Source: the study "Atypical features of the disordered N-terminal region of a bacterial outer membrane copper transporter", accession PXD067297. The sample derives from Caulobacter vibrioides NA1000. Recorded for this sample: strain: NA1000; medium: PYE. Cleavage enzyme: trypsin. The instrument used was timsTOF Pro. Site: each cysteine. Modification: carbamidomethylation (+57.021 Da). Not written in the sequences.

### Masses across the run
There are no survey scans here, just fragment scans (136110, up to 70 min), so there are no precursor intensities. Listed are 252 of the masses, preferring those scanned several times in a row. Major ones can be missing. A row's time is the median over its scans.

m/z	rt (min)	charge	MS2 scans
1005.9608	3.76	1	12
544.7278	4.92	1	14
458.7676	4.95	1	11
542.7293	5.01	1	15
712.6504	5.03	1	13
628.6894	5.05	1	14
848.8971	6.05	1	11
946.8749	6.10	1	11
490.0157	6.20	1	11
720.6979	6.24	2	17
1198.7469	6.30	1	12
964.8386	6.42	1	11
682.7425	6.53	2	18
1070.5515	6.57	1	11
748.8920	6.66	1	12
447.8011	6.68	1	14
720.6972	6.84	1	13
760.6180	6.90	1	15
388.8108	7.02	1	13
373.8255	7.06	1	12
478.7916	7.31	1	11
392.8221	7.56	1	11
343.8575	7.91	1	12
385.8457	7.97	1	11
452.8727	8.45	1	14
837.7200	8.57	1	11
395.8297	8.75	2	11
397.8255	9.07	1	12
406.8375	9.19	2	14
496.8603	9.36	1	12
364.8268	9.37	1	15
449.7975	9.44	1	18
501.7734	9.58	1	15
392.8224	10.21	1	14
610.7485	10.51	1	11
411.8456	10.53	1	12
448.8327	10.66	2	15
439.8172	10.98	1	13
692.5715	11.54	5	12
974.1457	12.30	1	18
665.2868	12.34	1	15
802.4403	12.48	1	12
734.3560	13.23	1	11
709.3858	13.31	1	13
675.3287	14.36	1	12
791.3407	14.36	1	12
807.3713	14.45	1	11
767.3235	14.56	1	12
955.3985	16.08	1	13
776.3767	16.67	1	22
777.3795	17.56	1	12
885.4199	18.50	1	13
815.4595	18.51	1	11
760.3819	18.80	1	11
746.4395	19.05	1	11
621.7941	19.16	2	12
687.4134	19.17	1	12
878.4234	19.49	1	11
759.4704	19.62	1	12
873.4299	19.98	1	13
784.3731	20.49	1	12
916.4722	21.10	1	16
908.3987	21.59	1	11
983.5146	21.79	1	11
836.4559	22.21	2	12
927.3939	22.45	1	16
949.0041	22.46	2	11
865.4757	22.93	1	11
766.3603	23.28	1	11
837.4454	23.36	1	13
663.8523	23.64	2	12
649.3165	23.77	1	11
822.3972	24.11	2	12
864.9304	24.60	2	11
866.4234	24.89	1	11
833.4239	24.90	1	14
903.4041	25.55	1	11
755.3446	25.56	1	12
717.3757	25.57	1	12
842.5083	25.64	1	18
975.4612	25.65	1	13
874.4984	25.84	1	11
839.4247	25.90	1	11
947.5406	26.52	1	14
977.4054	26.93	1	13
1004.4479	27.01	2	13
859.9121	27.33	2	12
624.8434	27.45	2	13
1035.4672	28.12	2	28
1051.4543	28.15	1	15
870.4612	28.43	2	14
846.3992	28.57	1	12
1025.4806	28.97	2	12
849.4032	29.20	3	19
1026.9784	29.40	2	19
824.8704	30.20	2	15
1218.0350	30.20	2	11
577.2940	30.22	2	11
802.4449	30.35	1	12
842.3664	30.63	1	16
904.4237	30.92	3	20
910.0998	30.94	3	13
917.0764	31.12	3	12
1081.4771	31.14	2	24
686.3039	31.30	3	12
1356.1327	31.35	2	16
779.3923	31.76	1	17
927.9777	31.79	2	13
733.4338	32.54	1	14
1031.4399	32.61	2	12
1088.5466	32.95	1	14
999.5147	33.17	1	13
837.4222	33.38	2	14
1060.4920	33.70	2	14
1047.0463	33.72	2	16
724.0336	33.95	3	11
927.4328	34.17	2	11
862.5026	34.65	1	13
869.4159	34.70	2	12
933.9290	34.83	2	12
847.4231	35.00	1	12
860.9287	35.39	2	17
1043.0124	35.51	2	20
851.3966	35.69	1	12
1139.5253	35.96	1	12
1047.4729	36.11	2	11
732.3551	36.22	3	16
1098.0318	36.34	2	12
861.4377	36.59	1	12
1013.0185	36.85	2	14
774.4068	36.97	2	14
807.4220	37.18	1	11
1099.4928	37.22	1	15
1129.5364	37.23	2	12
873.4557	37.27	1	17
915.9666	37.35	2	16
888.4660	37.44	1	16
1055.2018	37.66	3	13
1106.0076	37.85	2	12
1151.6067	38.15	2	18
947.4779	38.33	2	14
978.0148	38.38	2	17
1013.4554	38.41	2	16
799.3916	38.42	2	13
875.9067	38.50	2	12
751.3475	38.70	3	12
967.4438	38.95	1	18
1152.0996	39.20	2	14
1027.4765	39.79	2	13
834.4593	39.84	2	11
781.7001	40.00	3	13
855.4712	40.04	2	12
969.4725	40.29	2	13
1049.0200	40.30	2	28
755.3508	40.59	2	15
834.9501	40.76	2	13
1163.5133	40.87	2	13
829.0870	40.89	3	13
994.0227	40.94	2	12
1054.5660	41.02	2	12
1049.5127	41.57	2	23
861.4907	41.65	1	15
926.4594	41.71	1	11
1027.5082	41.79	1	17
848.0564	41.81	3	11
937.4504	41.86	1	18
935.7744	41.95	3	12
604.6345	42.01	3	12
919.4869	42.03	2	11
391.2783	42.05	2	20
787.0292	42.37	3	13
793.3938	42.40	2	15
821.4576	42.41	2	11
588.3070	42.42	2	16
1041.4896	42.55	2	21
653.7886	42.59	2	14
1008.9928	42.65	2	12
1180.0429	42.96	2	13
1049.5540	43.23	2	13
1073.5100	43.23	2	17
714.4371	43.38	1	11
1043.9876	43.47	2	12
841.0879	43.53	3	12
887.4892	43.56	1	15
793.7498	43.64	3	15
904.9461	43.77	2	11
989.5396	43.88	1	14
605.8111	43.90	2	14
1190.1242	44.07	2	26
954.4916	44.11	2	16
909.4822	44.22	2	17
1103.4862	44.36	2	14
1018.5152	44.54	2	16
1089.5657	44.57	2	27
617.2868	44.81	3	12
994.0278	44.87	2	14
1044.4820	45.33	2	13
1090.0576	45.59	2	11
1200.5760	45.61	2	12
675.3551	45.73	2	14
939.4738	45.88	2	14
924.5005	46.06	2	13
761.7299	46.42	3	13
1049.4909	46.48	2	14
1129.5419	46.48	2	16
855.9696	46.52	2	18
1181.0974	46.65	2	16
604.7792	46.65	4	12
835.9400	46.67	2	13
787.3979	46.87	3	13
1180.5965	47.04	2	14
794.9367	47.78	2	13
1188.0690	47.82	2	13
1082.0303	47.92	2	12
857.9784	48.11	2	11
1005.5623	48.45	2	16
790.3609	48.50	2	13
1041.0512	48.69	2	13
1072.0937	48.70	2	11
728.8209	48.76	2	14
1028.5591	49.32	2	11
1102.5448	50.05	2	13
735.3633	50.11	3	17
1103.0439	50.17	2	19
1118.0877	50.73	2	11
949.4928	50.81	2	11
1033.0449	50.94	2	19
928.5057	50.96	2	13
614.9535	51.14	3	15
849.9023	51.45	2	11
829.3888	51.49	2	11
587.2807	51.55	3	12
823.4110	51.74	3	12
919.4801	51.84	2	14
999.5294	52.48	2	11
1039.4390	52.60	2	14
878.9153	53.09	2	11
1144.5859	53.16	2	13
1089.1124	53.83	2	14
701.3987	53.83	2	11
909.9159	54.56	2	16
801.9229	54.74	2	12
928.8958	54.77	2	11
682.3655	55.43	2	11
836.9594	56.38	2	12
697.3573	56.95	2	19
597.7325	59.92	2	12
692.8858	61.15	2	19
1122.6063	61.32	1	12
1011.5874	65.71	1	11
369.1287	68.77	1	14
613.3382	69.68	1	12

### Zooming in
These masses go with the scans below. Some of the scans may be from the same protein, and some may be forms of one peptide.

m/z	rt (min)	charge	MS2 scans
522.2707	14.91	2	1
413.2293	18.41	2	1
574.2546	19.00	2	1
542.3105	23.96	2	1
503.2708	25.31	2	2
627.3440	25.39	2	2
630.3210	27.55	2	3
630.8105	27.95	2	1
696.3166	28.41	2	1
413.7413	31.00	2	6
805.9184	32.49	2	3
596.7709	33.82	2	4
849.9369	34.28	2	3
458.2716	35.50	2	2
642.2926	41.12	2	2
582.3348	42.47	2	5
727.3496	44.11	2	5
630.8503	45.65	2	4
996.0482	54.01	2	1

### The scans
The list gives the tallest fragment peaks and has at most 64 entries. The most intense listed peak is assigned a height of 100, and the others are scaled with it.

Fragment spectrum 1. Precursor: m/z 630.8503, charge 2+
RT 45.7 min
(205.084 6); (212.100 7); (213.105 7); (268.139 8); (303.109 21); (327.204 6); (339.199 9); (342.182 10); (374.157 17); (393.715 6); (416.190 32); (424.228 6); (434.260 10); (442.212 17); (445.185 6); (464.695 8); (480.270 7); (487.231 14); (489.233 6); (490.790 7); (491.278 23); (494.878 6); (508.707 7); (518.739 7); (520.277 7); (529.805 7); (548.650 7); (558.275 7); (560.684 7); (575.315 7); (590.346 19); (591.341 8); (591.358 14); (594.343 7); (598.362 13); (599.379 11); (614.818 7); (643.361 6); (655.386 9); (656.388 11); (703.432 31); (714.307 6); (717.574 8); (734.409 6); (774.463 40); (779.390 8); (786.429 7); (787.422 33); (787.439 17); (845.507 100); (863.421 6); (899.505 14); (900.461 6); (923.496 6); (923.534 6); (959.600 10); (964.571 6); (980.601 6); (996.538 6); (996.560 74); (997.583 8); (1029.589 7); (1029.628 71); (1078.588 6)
Best hit: ACALAALVGSSLK
Assignment confidence: 99%
Fragment matches: [(845.507, "y9"), (1029.628, "y11"), (774.463, "y8"), (416.190, "b4"), (703.432, "y7"), (491.278, "y5"), (303.109, "b3"), (590.346, "y6"), (487.231, "b5"), (434.260, "y4"), (558.275, "b6"), (327.204, "internal-ALAA")]

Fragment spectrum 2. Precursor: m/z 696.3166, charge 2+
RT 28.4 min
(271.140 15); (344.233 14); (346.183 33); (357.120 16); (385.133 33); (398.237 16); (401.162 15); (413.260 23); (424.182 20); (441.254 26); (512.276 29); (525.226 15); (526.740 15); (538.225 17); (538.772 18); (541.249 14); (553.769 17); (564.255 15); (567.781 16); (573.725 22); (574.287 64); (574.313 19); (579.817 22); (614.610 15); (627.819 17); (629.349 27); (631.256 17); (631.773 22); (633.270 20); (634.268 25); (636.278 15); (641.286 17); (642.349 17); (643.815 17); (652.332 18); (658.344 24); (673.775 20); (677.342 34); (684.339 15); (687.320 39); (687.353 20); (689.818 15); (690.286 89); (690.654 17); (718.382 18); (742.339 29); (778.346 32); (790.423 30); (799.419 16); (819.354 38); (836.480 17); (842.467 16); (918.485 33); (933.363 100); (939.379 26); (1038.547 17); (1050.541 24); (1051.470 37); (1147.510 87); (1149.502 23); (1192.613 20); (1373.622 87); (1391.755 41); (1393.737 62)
Best hit: IMTLDQGPDMDR
Assignment confidence: 99%
Fragment matches: [(933.363, "y8"), (690.286, "y6"), (1147.510, "y10"), (574.287, "b5"), (687.320, "precursor-H2O(2+)"), (346.183, "b3"), (742.339, "b7-NH3"), (441.254, "b4-H2O"), (633.270, "y5"), (631.256, "y11-NH3(2+)"), (401.162, "y7-NH3(2+)"), (684.339, "b6-H2O")]

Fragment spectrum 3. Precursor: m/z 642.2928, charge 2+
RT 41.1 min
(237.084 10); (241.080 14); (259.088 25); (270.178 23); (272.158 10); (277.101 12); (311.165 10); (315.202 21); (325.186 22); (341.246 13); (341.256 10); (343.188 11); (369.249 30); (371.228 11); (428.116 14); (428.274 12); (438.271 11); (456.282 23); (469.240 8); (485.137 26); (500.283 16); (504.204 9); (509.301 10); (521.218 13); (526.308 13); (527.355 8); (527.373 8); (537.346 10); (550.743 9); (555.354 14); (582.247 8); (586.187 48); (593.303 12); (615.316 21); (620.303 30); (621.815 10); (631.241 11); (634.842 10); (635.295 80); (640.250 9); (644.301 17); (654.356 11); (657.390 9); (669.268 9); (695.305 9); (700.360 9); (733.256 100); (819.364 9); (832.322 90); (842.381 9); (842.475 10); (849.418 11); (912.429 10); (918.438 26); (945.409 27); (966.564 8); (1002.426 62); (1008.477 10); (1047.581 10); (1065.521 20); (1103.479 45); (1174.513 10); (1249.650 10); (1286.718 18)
Best hit: IGVVMDSFSAEE
Assignment confidence: 90%
Fragment matches: [(369.249, "b4"), (918.438, "b9-H2O"), (259.088, "y2-H2O"), (270.178, "b3"), (615.316, "b6"), (500.283, "b5"), (277.101, "y2"), (849.418, "b8"), (341.256, "a4"), (669.268, "y6"), (582.247, "y5")]

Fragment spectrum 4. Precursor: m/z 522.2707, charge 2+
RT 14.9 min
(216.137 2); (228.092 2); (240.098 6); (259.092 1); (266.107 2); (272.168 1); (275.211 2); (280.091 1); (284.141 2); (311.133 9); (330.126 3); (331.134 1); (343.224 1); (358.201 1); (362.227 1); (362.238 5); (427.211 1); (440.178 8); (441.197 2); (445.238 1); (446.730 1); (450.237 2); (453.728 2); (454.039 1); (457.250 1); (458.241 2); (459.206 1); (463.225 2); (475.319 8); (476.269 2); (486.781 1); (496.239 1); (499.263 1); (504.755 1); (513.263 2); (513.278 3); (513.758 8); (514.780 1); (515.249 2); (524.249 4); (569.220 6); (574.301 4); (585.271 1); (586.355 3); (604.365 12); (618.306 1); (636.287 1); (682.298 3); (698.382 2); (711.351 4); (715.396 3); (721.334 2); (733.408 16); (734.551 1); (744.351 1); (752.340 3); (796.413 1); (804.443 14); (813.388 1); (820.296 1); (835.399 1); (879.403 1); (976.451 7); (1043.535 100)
Best hit: (-17.03)-QQAEEISKK
Assignment confidence: 99%
Fragment matches: [(1043.535, "precursor"), (733.408, "y6"), (804.443, "y7"), (604.365, "y5"), (311.133, "b3"), (440.178, "b4"), (513.758, "precursor-NH3(2+)"), (475.319, "y4"), (569.220, "b5"), (240.098, "b2"), (362.238, "y3"), (715.396, "y6-H2O"), (586.355, "y5-H2O"), (682.298, "b6"), (513.263, "precursor-H2O(2+)"), (458.241, "y8-NH3(2+)"), (275.211, "y2"), (459.206, "internal-EEIS"), (358.201, "y6-H2O(2+)")]

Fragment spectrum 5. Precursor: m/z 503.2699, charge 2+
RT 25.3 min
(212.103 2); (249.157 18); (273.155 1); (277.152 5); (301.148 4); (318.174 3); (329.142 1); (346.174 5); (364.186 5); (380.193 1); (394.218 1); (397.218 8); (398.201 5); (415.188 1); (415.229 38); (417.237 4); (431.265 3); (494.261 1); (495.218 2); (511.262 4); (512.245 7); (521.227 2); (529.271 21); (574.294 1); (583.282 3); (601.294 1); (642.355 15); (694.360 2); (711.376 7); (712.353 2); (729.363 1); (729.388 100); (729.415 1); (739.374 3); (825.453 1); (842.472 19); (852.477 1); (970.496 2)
Best hit: YLSLNPNGK
Assignment confidence: 99%
Fragment matches: [(729.388, "y7"), (415.229, "y4"), (529.271, "y5"), (842.472, "y8"), (249.157, "a2"), (642.355, "y6"), (397.218, "y4-H2O"), (711.376, "y7-H2O"), (512.245, "y5-NH3"), (277.152, "b2"), (364.186, "b3"), (346.174, "b3-H2O"), (398.201, "y4-NH3"), (301.148, "y3-NH3"), (318.174, "y3"), (212.103, "internal-NP"), (712.353, "y7-NH3"), (494.261, "precursor-H2O(2+)")]

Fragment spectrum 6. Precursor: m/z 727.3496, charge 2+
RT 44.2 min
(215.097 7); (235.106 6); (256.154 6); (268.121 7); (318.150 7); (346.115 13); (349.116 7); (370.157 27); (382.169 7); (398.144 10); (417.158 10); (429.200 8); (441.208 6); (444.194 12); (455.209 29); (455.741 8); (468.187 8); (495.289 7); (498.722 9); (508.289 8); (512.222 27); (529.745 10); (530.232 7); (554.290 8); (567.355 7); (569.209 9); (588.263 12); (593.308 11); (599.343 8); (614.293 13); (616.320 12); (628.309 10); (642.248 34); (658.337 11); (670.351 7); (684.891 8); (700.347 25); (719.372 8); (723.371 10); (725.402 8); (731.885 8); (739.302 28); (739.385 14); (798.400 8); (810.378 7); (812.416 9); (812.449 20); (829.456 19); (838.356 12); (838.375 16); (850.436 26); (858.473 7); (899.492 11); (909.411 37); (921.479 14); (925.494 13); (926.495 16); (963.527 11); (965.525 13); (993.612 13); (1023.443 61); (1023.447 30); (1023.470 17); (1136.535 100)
Best hit: HDYPEPVANLLGE
Assignment confidence: 99%
Fragment matches: [(1136.535, "b10"), (909.411, "b8"), (642.248, "b5"), (1023.447, "b9"), (455.209, "b8(2+)"), (739.302, "b6"), (370.157, "b6(2+)"), (512.222, "b9(2+)"), (812.449, "y8"), (838.375, "b7"), (616.320, "y6"), (398.144, "b3-H2O"), (495.289, "internal-PVANL"), (810.378, "a7")]

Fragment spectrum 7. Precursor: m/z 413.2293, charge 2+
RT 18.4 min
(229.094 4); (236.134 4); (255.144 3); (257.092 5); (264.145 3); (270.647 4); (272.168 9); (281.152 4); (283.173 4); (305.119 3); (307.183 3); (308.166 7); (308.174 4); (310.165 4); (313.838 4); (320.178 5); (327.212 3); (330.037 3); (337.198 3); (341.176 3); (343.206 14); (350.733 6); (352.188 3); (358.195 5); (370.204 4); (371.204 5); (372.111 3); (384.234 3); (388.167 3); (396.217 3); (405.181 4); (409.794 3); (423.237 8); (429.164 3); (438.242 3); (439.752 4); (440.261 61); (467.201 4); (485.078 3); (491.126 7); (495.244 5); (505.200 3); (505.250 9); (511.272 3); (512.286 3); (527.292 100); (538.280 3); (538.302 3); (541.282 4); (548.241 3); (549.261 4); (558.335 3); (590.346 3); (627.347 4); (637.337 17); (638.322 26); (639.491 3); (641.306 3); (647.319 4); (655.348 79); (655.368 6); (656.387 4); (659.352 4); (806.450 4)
Best hit: GLQSPARP
Assignment confidence: 99%
Fragment matches: [(527.292, "y5"), (655.348, "y6"), (440.261, "y4"), (638.322, "y6-NH3"), (637.337, "y6-H2O"), (343.206, "y3"), (272.168, "y2"), (423.237, "y4-NH3"), (255.144, "y2-NH3"), (264.145, "y5(2+)")]

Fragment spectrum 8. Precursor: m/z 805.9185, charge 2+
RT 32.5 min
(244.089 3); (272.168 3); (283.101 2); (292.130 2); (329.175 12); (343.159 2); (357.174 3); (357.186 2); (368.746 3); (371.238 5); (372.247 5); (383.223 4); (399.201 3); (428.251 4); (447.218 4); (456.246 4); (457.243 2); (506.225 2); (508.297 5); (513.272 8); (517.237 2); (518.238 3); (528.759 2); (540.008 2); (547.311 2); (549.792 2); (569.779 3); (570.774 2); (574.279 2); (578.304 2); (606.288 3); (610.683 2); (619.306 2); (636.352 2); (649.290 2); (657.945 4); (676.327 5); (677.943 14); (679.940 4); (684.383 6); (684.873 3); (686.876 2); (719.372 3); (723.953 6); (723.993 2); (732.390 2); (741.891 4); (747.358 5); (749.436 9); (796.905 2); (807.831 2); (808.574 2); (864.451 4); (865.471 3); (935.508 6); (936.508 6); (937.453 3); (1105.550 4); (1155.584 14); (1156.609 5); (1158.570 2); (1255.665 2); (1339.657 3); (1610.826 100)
Best hit: AGDLVGYADLQHVPR
Assignment confidence: 99%
Fragment matches: [(1610.826, "precursor"), (1155.584, "y10"), (749.436, "y6"), (513.272, "b6"), (684.383, "y12(2+)"), (935.508, "y8"), (936.508, "y8 M+1"), (508.297, "y4"), (747.358, "b8"), (371.238, "y3"), (676.327, "b7"), (456.246, "b5"), (428.251, "a5"), (741.891, "y13(2+)"), (272.168, "y2"), (719.372, "a8"), (1339.657, "b13"), (357.174, "b4"), (244.089, "b3"), (569.779, "y10-NH3(2+)"), (549.792, "y9(2+)"), (578.304, "y10(2+)"), (796.905, "precursor-H2O(2+)"), (636.352, "y5"), (292.130, "internal-GYA")]

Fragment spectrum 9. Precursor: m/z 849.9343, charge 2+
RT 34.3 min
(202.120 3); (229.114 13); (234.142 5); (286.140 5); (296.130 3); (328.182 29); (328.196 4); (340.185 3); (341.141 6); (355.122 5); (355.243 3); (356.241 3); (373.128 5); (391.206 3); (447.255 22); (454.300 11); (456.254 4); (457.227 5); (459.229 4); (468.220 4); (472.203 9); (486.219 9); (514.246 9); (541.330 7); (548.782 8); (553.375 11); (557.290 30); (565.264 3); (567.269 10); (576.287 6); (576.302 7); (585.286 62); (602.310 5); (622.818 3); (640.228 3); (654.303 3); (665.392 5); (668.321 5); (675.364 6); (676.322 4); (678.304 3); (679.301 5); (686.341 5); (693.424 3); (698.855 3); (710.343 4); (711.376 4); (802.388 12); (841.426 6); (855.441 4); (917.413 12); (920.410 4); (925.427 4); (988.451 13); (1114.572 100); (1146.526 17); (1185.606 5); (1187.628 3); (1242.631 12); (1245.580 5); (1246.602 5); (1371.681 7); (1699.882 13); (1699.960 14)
Best hit: DLVEGAPQ(+0.98)NVVENVSK
Assignment confidence: 50%
Also possible: DLVEGAPQN(+0.98)VVENVSK (45%)
The site of the modification is ambiguous.
Fragment matches, taking the likeliest candidate: [(1114.572, "y10"), (585.286, "b6"), (557.290, "a6"), (328.182, "b3"), (447.255, "y4"), (229.114, "b2"), (1242.631, "y12"), (567.269, "b6-H2O"), (514.246, "b5"), (548.782, "y10-H2O(2+)"), (1371.681, "y13"), (576.302, "y5"), (341.141, "internal-PQ(+0.98)N"), (675.364, "y6"), (841.426, "precursor-NH3(2+)"), (286.140, "internal-VEG"), (234.142, "y2"), (457.227, "b4"), (1185.606, "y11"), (668.321, "internal-PQ(+0.98)NVVE"), (686.341, "y13(2+)"), (925.427, "b9")]

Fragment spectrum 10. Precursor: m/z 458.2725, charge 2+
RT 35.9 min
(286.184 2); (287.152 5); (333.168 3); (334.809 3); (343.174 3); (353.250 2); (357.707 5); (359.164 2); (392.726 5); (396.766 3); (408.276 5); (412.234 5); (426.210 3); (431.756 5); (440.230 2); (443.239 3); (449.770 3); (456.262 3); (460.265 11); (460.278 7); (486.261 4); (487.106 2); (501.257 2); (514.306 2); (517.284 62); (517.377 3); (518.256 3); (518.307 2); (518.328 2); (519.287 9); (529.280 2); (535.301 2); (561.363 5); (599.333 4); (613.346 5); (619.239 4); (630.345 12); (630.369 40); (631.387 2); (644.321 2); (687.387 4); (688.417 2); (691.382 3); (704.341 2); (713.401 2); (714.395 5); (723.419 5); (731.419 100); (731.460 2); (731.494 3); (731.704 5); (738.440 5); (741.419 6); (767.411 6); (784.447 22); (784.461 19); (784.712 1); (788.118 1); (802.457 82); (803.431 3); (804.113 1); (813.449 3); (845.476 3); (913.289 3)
Best hit: IATLGWVR
Assignment confidence: 99%
Fragment matches: [(731.419, "y6"), (802.457, "y7"), (517.284, "y4"), (630.369, "y5"), (784.447, "y7-H2O"), (460.265, "y3"), (741.419, "b7"), (714.395, "y6-NH3"), (723.419, "b7-H2O"), (392.726, "y7-H2O(2+)"), (613.346, "y5-NH3"), (343.174, "internal-GWV"), (456.262, "internal-LGWV"), (443.239, "y3-NH3"), (713.401, "y6-H2O")]

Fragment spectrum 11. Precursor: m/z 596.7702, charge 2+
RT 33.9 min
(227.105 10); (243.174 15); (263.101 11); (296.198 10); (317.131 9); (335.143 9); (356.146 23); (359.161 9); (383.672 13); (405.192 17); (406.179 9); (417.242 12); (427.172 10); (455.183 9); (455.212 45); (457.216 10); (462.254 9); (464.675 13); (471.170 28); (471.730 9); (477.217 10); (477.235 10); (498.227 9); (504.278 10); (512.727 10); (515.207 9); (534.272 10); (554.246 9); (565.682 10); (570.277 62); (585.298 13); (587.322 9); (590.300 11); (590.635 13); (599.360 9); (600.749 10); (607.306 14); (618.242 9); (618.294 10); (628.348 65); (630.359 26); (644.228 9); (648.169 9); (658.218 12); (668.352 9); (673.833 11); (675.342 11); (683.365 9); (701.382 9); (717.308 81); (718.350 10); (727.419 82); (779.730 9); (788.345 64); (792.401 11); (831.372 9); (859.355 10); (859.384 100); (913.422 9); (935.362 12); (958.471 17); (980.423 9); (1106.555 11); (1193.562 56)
Best hit: FDPEEVAAVSE
Assignment confidence: 98%
Fragment matches: [(859.384, "b8"), (717.308, "b6"), (788.345, "b7"), (455.212, "internal-PEEV"), (471.170, "internal-DPEE"), (356.146, "internal-PEE"), (405.192, "y4"), (263.101, "b2"), (618.242, "b5")]

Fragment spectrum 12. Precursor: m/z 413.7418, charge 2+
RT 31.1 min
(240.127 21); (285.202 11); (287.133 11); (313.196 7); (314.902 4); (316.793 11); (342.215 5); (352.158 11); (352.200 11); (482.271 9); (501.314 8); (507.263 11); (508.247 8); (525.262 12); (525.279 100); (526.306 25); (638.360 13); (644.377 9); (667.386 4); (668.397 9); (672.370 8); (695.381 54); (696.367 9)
Best hit: GVRPDLGL
Assignment confidence: 95%
Fragment matches: [(525.279, "b5"), (695.381, "b7"), (638.360, "b6"), (507.263, "b5-H2O"), (285.202, "a3"), (482.271, "internal-RPDL"), (508.247, "b5-NH3"), (313.196, "b3"), (667.386, "a7")]

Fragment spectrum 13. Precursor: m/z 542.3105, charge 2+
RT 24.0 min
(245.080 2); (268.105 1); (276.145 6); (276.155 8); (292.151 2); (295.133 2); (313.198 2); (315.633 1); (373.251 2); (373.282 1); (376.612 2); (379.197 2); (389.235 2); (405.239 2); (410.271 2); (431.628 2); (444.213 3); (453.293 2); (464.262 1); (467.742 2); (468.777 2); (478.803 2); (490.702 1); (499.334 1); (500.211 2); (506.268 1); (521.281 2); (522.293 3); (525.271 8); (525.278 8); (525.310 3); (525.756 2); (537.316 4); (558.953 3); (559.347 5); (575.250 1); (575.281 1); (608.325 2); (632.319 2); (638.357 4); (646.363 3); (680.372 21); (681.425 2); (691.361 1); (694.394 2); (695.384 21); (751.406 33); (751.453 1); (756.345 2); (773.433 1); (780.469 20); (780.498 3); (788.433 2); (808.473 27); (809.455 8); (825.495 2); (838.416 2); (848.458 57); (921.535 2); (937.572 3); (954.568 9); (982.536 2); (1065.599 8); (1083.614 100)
Relative to scan 12, the neutral mass is about 257.14 Da heavier. Shared peaks include scan 12's b3, b5, b6 and b7.
Best hit: GVRPDLGLKE
Assignment confidence: 99%
Fragment matches: [(1083.614, "precursor"), (808.473, "b8"), (695.384, "b7"), (780.469, "a8"), (276.155, "y2"), (525.278, "b5"), (559.347, "y5"), (638.357, "b6"), (468.777, "b9(2+)"), (389.235, "y3"), (313.198, "b3"), (464.262, "y8(2+)")]

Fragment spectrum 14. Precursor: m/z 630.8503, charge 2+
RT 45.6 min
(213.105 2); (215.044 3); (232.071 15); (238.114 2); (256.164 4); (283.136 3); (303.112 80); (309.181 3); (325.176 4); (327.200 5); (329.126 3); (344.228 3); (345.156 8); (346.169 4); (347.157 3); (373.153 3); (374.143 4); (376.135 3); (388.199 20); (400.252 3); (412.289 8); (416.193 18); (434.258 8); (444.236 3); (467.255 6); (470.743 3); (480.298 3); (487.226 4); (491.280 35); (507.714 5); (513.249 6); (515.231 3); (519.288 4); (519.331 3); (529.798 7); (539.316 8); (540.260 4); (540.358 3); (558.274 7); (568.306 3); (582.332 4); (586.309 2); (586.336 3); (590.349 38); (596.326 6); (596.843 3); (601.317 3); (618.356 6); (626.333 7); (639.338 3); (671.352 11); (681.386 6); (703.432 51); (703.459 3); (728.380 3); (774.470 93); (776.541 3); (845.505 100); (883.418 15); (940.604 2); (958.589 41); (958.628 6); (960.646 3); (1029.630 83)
The same precursor as scan 1 and at about the same time. Shared peaks include that scan's b6, y4, y5, y6, y7, y8, y9 and y11.
Best hit: ACALAALVGSSLK
Assignment confidence: 99%
Fragment matches: [(845.505, "y9"), (774.470, "y8"), (1029.630, "y11"), (303.112, "b3"), (703.432, "y7"), (958.589, "y10"), (590.349, "y6"), (491.280, "y5"), (388.199, "a4"), (416.193, "b4"), (232.071, "b2"), (671.352, "b7"), (434.258, "y4"), (345.156, "internal-CAL"), (558.274, "b6"), (327.200, "internal-ALAA"), (487.226, "b5"), (540.260, "b6-H2O"), (256.164, "internal-ALA")]

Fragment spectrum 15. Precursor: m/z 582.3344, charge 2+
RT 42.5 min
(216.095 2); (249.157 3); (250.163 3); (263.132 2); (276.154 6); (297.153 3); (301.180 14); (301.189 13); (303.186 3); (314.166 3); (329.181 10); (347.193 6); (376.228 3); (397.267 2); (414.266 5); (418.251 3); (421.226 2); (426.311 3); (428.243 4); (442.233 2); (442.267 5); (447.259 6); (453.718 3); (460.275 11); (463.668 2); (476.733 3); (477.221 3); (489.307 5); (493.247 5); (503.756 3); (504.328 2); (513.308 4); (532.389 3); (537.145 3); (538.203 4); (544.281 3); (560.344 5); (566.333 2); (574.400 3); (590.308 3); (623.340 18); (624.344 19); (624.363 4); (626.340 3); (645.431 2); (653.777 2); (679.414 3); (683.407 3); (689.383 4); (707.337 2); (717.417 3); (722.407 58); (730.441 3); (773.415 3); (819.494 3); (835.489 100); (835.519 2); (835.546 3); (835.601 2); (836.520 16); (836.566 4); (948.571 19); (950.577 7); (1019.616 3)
Best hit: SGAILVYLAEK
Assignment confidence: 99%
Fragment matches: [(835.489, "y7"), (722.407, "y6"), (948.571, "y8"), (623.340, "y5"), (460.275, "y4"), (329.181, "b4"), (276.154, "y2"), (347.193, "y3"), (447.259, "internal-VYLA"), (442.267, "b5"), (489.307, "internal-ILVY"), (1019.616, "y9"), (418.251, "y7(2+)"), (216.095, "b3")]

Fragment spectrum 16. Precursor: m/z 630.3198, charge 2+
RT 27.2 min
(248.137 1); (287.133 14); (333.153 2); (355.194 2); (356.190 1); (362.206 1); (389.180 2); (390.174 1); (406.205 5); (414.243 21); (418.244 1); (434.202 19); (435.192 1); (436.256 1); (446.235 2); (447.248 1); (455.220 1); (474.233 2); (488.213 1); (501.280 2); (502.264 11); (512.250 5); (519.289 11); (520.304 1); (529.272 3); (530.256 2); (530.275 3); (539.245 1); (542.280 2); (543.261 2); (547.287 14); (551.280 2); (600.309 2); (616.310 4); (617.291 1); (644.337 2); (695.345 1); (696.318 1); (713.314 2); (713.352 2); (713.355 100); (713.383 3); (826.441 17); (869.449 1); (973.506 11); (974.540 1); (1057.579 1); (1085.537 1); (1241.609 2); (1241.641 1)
Best hit: TGQFLPSDPAAR
Assignment confidence: 99%
Fragment matches: [(713.355, "y7"), (414.243, "y4"), (434.202, "b4"), (826.441, "y8"), (287.133, "b3"), (547.287, "b5"), (519.289, "a5"), (973.506, "y9"), (512.250, "y5-NH3"), (406.205, "a4"), (616.310, "y6"), (529.272, "y5"), (530.256, "b5-NH3"), (644.337, "b6"), (446.235, "internal-GQFL"), (551.280, "y10(2+)"), (542.280, "y10-H2O(2+)"), (333.153, "internal-GQF"), (1085.537, "b11"), (695.345, "y7-H2O"), (696.318, "y7-NH3"), (539.245, "internal-PSDPAA")]

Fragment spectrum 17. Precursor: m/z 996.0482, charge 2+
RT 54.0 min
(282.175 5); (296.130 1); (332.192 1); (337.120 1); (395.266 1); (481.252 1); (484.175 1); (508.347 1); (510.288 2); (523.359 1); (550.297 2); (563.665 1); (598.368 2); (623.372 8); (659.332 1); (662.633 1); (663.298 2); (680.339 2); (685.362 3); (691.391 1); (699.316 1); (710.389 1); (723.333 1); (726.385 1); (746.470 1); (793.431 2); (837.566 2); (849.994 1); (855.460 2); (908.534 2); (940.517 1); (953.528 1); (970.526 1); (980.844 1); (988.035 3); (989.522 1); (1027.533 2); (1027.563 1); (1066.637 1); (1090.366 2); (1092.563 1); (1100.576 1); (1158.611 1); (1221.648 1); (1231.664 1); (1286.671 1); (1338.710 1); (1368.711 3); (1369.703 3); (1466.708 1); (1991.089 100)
Best hit: IPAIIDPNGPEGKPIALFE
Assignment confidence: 60%
Fragment matches: [(1991.089, "precursor"), (623.372, "b6"), (1369.703, "y13 M+1"), (1368.711, "y13"), (855.460, "y16(2+)"), (508.347, "b5"), (395.266, "b4"), (1100.576, "b11-NH3"), (1466.708, "y14-NH3"), (970.526, "b10-H2O")]

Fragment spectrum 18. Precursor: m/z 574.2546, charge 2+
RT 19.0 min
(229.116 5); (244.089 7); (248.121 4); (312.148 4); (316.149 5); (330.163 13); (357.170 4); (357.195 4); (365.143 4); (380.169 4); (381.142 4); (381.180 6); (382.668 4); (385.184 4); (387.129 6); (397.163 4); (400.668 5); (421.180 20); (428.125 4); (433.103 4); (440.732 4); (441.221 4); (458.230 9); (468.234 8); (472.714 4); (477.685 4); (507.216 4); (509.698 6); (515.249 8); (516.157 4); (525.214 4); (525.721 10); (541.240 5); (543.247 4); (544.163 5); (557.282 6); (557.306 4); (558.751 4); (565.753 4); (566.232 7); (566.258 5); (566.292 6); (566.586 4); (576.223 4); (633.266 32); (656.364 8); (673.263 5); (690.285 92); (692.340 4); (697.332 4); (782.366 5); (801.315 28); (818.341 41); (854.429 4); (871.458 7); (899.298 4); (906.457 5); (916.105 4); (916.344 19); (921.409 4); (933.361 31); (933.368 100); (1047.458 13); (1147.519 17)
Against scan 2, this peptide measures about 244.12 Da lighter. Shared peaks include scan 2's y5, y6 and y8. Moved by the same mass: that scan's b5 to 330.163 (b3 here).
Best hit: TLDQGPDMDR
Assignment confidence: 99%
Fragment matches: [(933.368, "y8"), (690.285, "y6"), (818.341, "y7"), (633.266, "y5"), (801.315, "y7-NH3"), (421.180, "y3"), (916.344, "y8-NH3"), (330.163, "b3"), (458.230, "b4"), (515.249, "b5"), (566.258, "precursor-NH3(2+) M+1"), (673.263, "y6-NH3"), (229.116, "internal-LD"), (400.668, "y7-H2O(2+)"), (565.753, "precursor-NH3(2+)")]

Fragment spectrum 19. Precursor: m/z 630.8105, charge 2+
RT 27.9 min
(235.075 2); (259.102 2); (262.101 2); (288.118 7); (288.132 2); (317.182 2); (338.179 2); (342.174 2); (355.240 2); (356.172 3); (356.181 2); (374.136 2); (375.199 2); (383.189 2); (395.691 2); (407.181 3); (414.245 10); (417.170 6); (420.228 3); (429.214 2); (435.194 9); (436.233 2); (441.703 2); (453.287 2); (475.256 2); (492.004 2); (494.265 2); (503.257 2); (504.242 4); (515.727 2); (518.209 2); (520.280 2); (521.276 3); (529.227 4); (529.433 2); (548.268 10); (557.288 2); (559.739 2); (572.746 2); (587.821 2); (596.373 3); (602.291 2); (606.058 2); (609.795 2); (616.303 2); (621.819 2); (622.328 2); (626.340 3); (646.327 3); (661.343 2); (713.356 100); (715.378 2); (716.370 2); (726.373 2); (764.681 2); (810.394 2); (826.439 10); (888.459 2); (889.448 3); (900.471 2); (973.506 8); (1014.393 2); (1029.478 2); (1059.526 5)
Against scan 16, this peptide measures about 0.98 Da heavier. The peaks in common include that scan's y4, y6, y7, y8 and y9. Moved by the same mass: that scan's b3 to 288.118, b5 to 548.268.
Best hit: TGQ(+0.98)FLPSDPAAR
Assignment confidence: 80%
Fragment matches: [(713.356, "y7"), (826.439, "y8"), (548.268, "b5"), (414.245, "y4"), (973.506, "y9"), (288.118, "b3"), (616.303, "y6")]

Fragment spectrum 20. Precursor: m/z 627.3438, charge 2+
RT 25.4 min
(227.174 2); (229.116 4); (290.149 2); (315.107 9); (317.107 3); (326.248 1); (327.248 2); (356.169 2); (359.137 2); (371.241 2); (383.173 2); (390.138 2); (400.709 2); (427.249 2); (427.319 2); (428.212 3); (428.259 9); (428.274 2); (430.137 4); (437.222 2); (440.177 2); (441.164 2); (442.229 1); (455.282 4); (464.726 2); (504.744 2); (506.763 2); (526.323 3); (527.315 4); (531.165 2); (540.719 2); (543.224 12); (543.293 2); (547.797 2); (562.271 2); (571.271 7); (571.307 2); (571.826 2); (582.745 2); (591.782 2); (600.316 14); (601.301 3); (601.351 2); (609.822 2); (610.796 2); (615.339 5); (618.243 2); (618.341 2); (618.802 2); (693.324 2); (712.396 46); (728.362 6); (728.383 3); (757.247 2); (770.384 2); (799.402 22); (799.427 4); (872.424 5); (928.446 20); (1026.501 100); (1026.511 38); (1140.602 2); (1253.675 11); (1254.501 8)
Best hit: LIVQ(+0.98)AQGDGPVR
Assignment confidence: 99%
Fragment matches: [(799.402, "y8"), (928.446, "y9"), (600.316, "y6"), (1253.675, "precursor"), (428.259, "y4"), (728.362, "y7"), (455.282, "b4"), (428.212, "internal-VQ(+0.98)AQ"), (526.323, "b5"), (464.726, "y9(2+)"), (543.293, "y5"), (1140.602, "y11"), (356.169, "y7-NH3(2+)"), (227.174, "b2"), (371.241, "y3"), (618.341, "precursor-H2O(2+)"), (326.248, "b3")]

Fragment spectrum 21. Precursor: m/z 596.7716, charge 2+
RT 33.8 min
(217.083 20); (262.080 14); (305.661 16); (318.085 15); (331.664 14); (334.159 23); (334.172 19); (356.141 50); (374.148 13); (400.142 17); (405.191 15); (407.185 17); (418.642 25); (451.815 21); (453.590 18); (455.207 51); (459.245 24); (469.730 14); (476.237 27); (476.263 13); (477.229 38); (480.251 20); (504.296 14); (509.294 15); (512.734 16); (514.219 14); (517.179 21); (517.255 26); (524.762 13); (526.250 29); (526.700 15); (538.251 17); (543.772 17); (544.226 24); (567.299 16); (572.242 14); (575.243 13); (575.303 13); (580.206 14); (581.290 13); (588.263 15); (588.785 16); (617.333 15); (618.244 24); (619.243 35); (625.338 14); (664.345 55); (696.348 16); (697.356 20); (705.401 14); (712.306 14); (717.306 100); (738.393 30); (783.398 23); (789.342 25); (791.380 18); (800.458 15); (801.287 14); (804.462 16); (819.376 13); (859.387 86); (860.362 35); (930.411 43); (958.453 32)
The same precursor as scan 11 and at about the same time. The peaks in common include scan 11's b5, b6, b8 and y4.
Best hit: FDPEEVAAVSE
Assignment confidence: 98%
Fragment matches: [(717.306, "b6"), (859.387, "b8"), (958.453, "b9"), (526.250, "internal-PEEVA"), (476.237, "y5"), (618.244, "b5"), (334.159, "y3"), (217.083, "y2-H2O"), (405.191, "y4"), (588.263, "precursor-NH3(2+)"), (575.303, "y6")]

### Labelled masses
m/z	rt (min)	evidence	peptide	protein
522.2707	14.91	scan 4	(-17.03)-QQAEEISKK	rplL
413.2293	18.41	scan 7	GLQSPARP	Glutathione S-transferase (A0A0H3C976)
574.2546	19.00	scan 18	TLDQGPDMDR	hslO
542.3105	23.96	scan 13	GVRPDLGLKE	rplL
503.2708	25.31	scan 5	YLSLNPNGK	Glutathione S-transferase (A0A0H3C976)
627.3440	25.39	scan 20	LIVQ(+0.98)AQGDGPVR	hslO
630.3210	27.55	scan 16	TGQFLPSDPAAR	Glutathione S-transferase (A0A0H3C976)
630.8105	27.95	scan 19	TGQ(+0.98)FLPSDPAAR (uncertain)	Glutathione S-transferase (A0A0H3C976), if the peptide is right
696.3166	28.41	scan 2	IMTLDQGPDMDR	hslO
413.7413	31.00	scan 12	GVRPDLGL	rplL
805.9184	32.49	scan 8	AGDLVGYADLQHVPR	Glutathione S-transferase (A0A0H3C976)
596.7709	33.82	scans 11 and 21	FDPEEVAAVSE	hslO
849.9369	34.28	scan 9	DLVEGAPQ(+0.98)NVVENVSK (site uncertain)	rplL
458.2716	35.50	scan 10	IATLGWVR	Glutathione S-transferase (A0A0H3C976)
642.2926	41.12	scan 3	IGVVMDSFSAEE	hslO
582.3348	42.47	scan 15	SGAILVYLAEK	Glutathione S-transferase (A0A0H3C976)
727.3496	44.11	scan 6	HDYPEPVANLLGE	hslO
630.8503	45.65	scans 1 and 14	ACALAALVGSSLK	hslO
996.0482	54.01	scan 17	IPAIIDPNGPEGKPIALFE (uncertain)	Glutathione S-transferase (A0A0H3C976), if the peptide is right

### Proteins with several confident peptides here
- Scans 1, 2, 3, 6, 11, 14, 18, 20 and 21: 7 peptides of 33 kDa chaperonin (hslO, B8GYL6). These scans cover residues 43-68, 73-84, 102-112, 129-140 and 262-273 of its 302 residues.
- Scans 4, 9, 12 and 13: 4 peptides of Large ribosomal subunit protein bL12 (rplL, B8GZW2). These scans cover residues 80-89 and 92-116 of its 127 residues.
- Scans 5, 7, 8, 10, 15 and 16: 6 peptides of Glutathione S-transferase (CCNA_01376, A0A0H3C976). These scans cover residues 62-70, 90-112, 184-191, 199-213 and 227-234 of its 234 residues. Scans 17 and 19 may belong here too.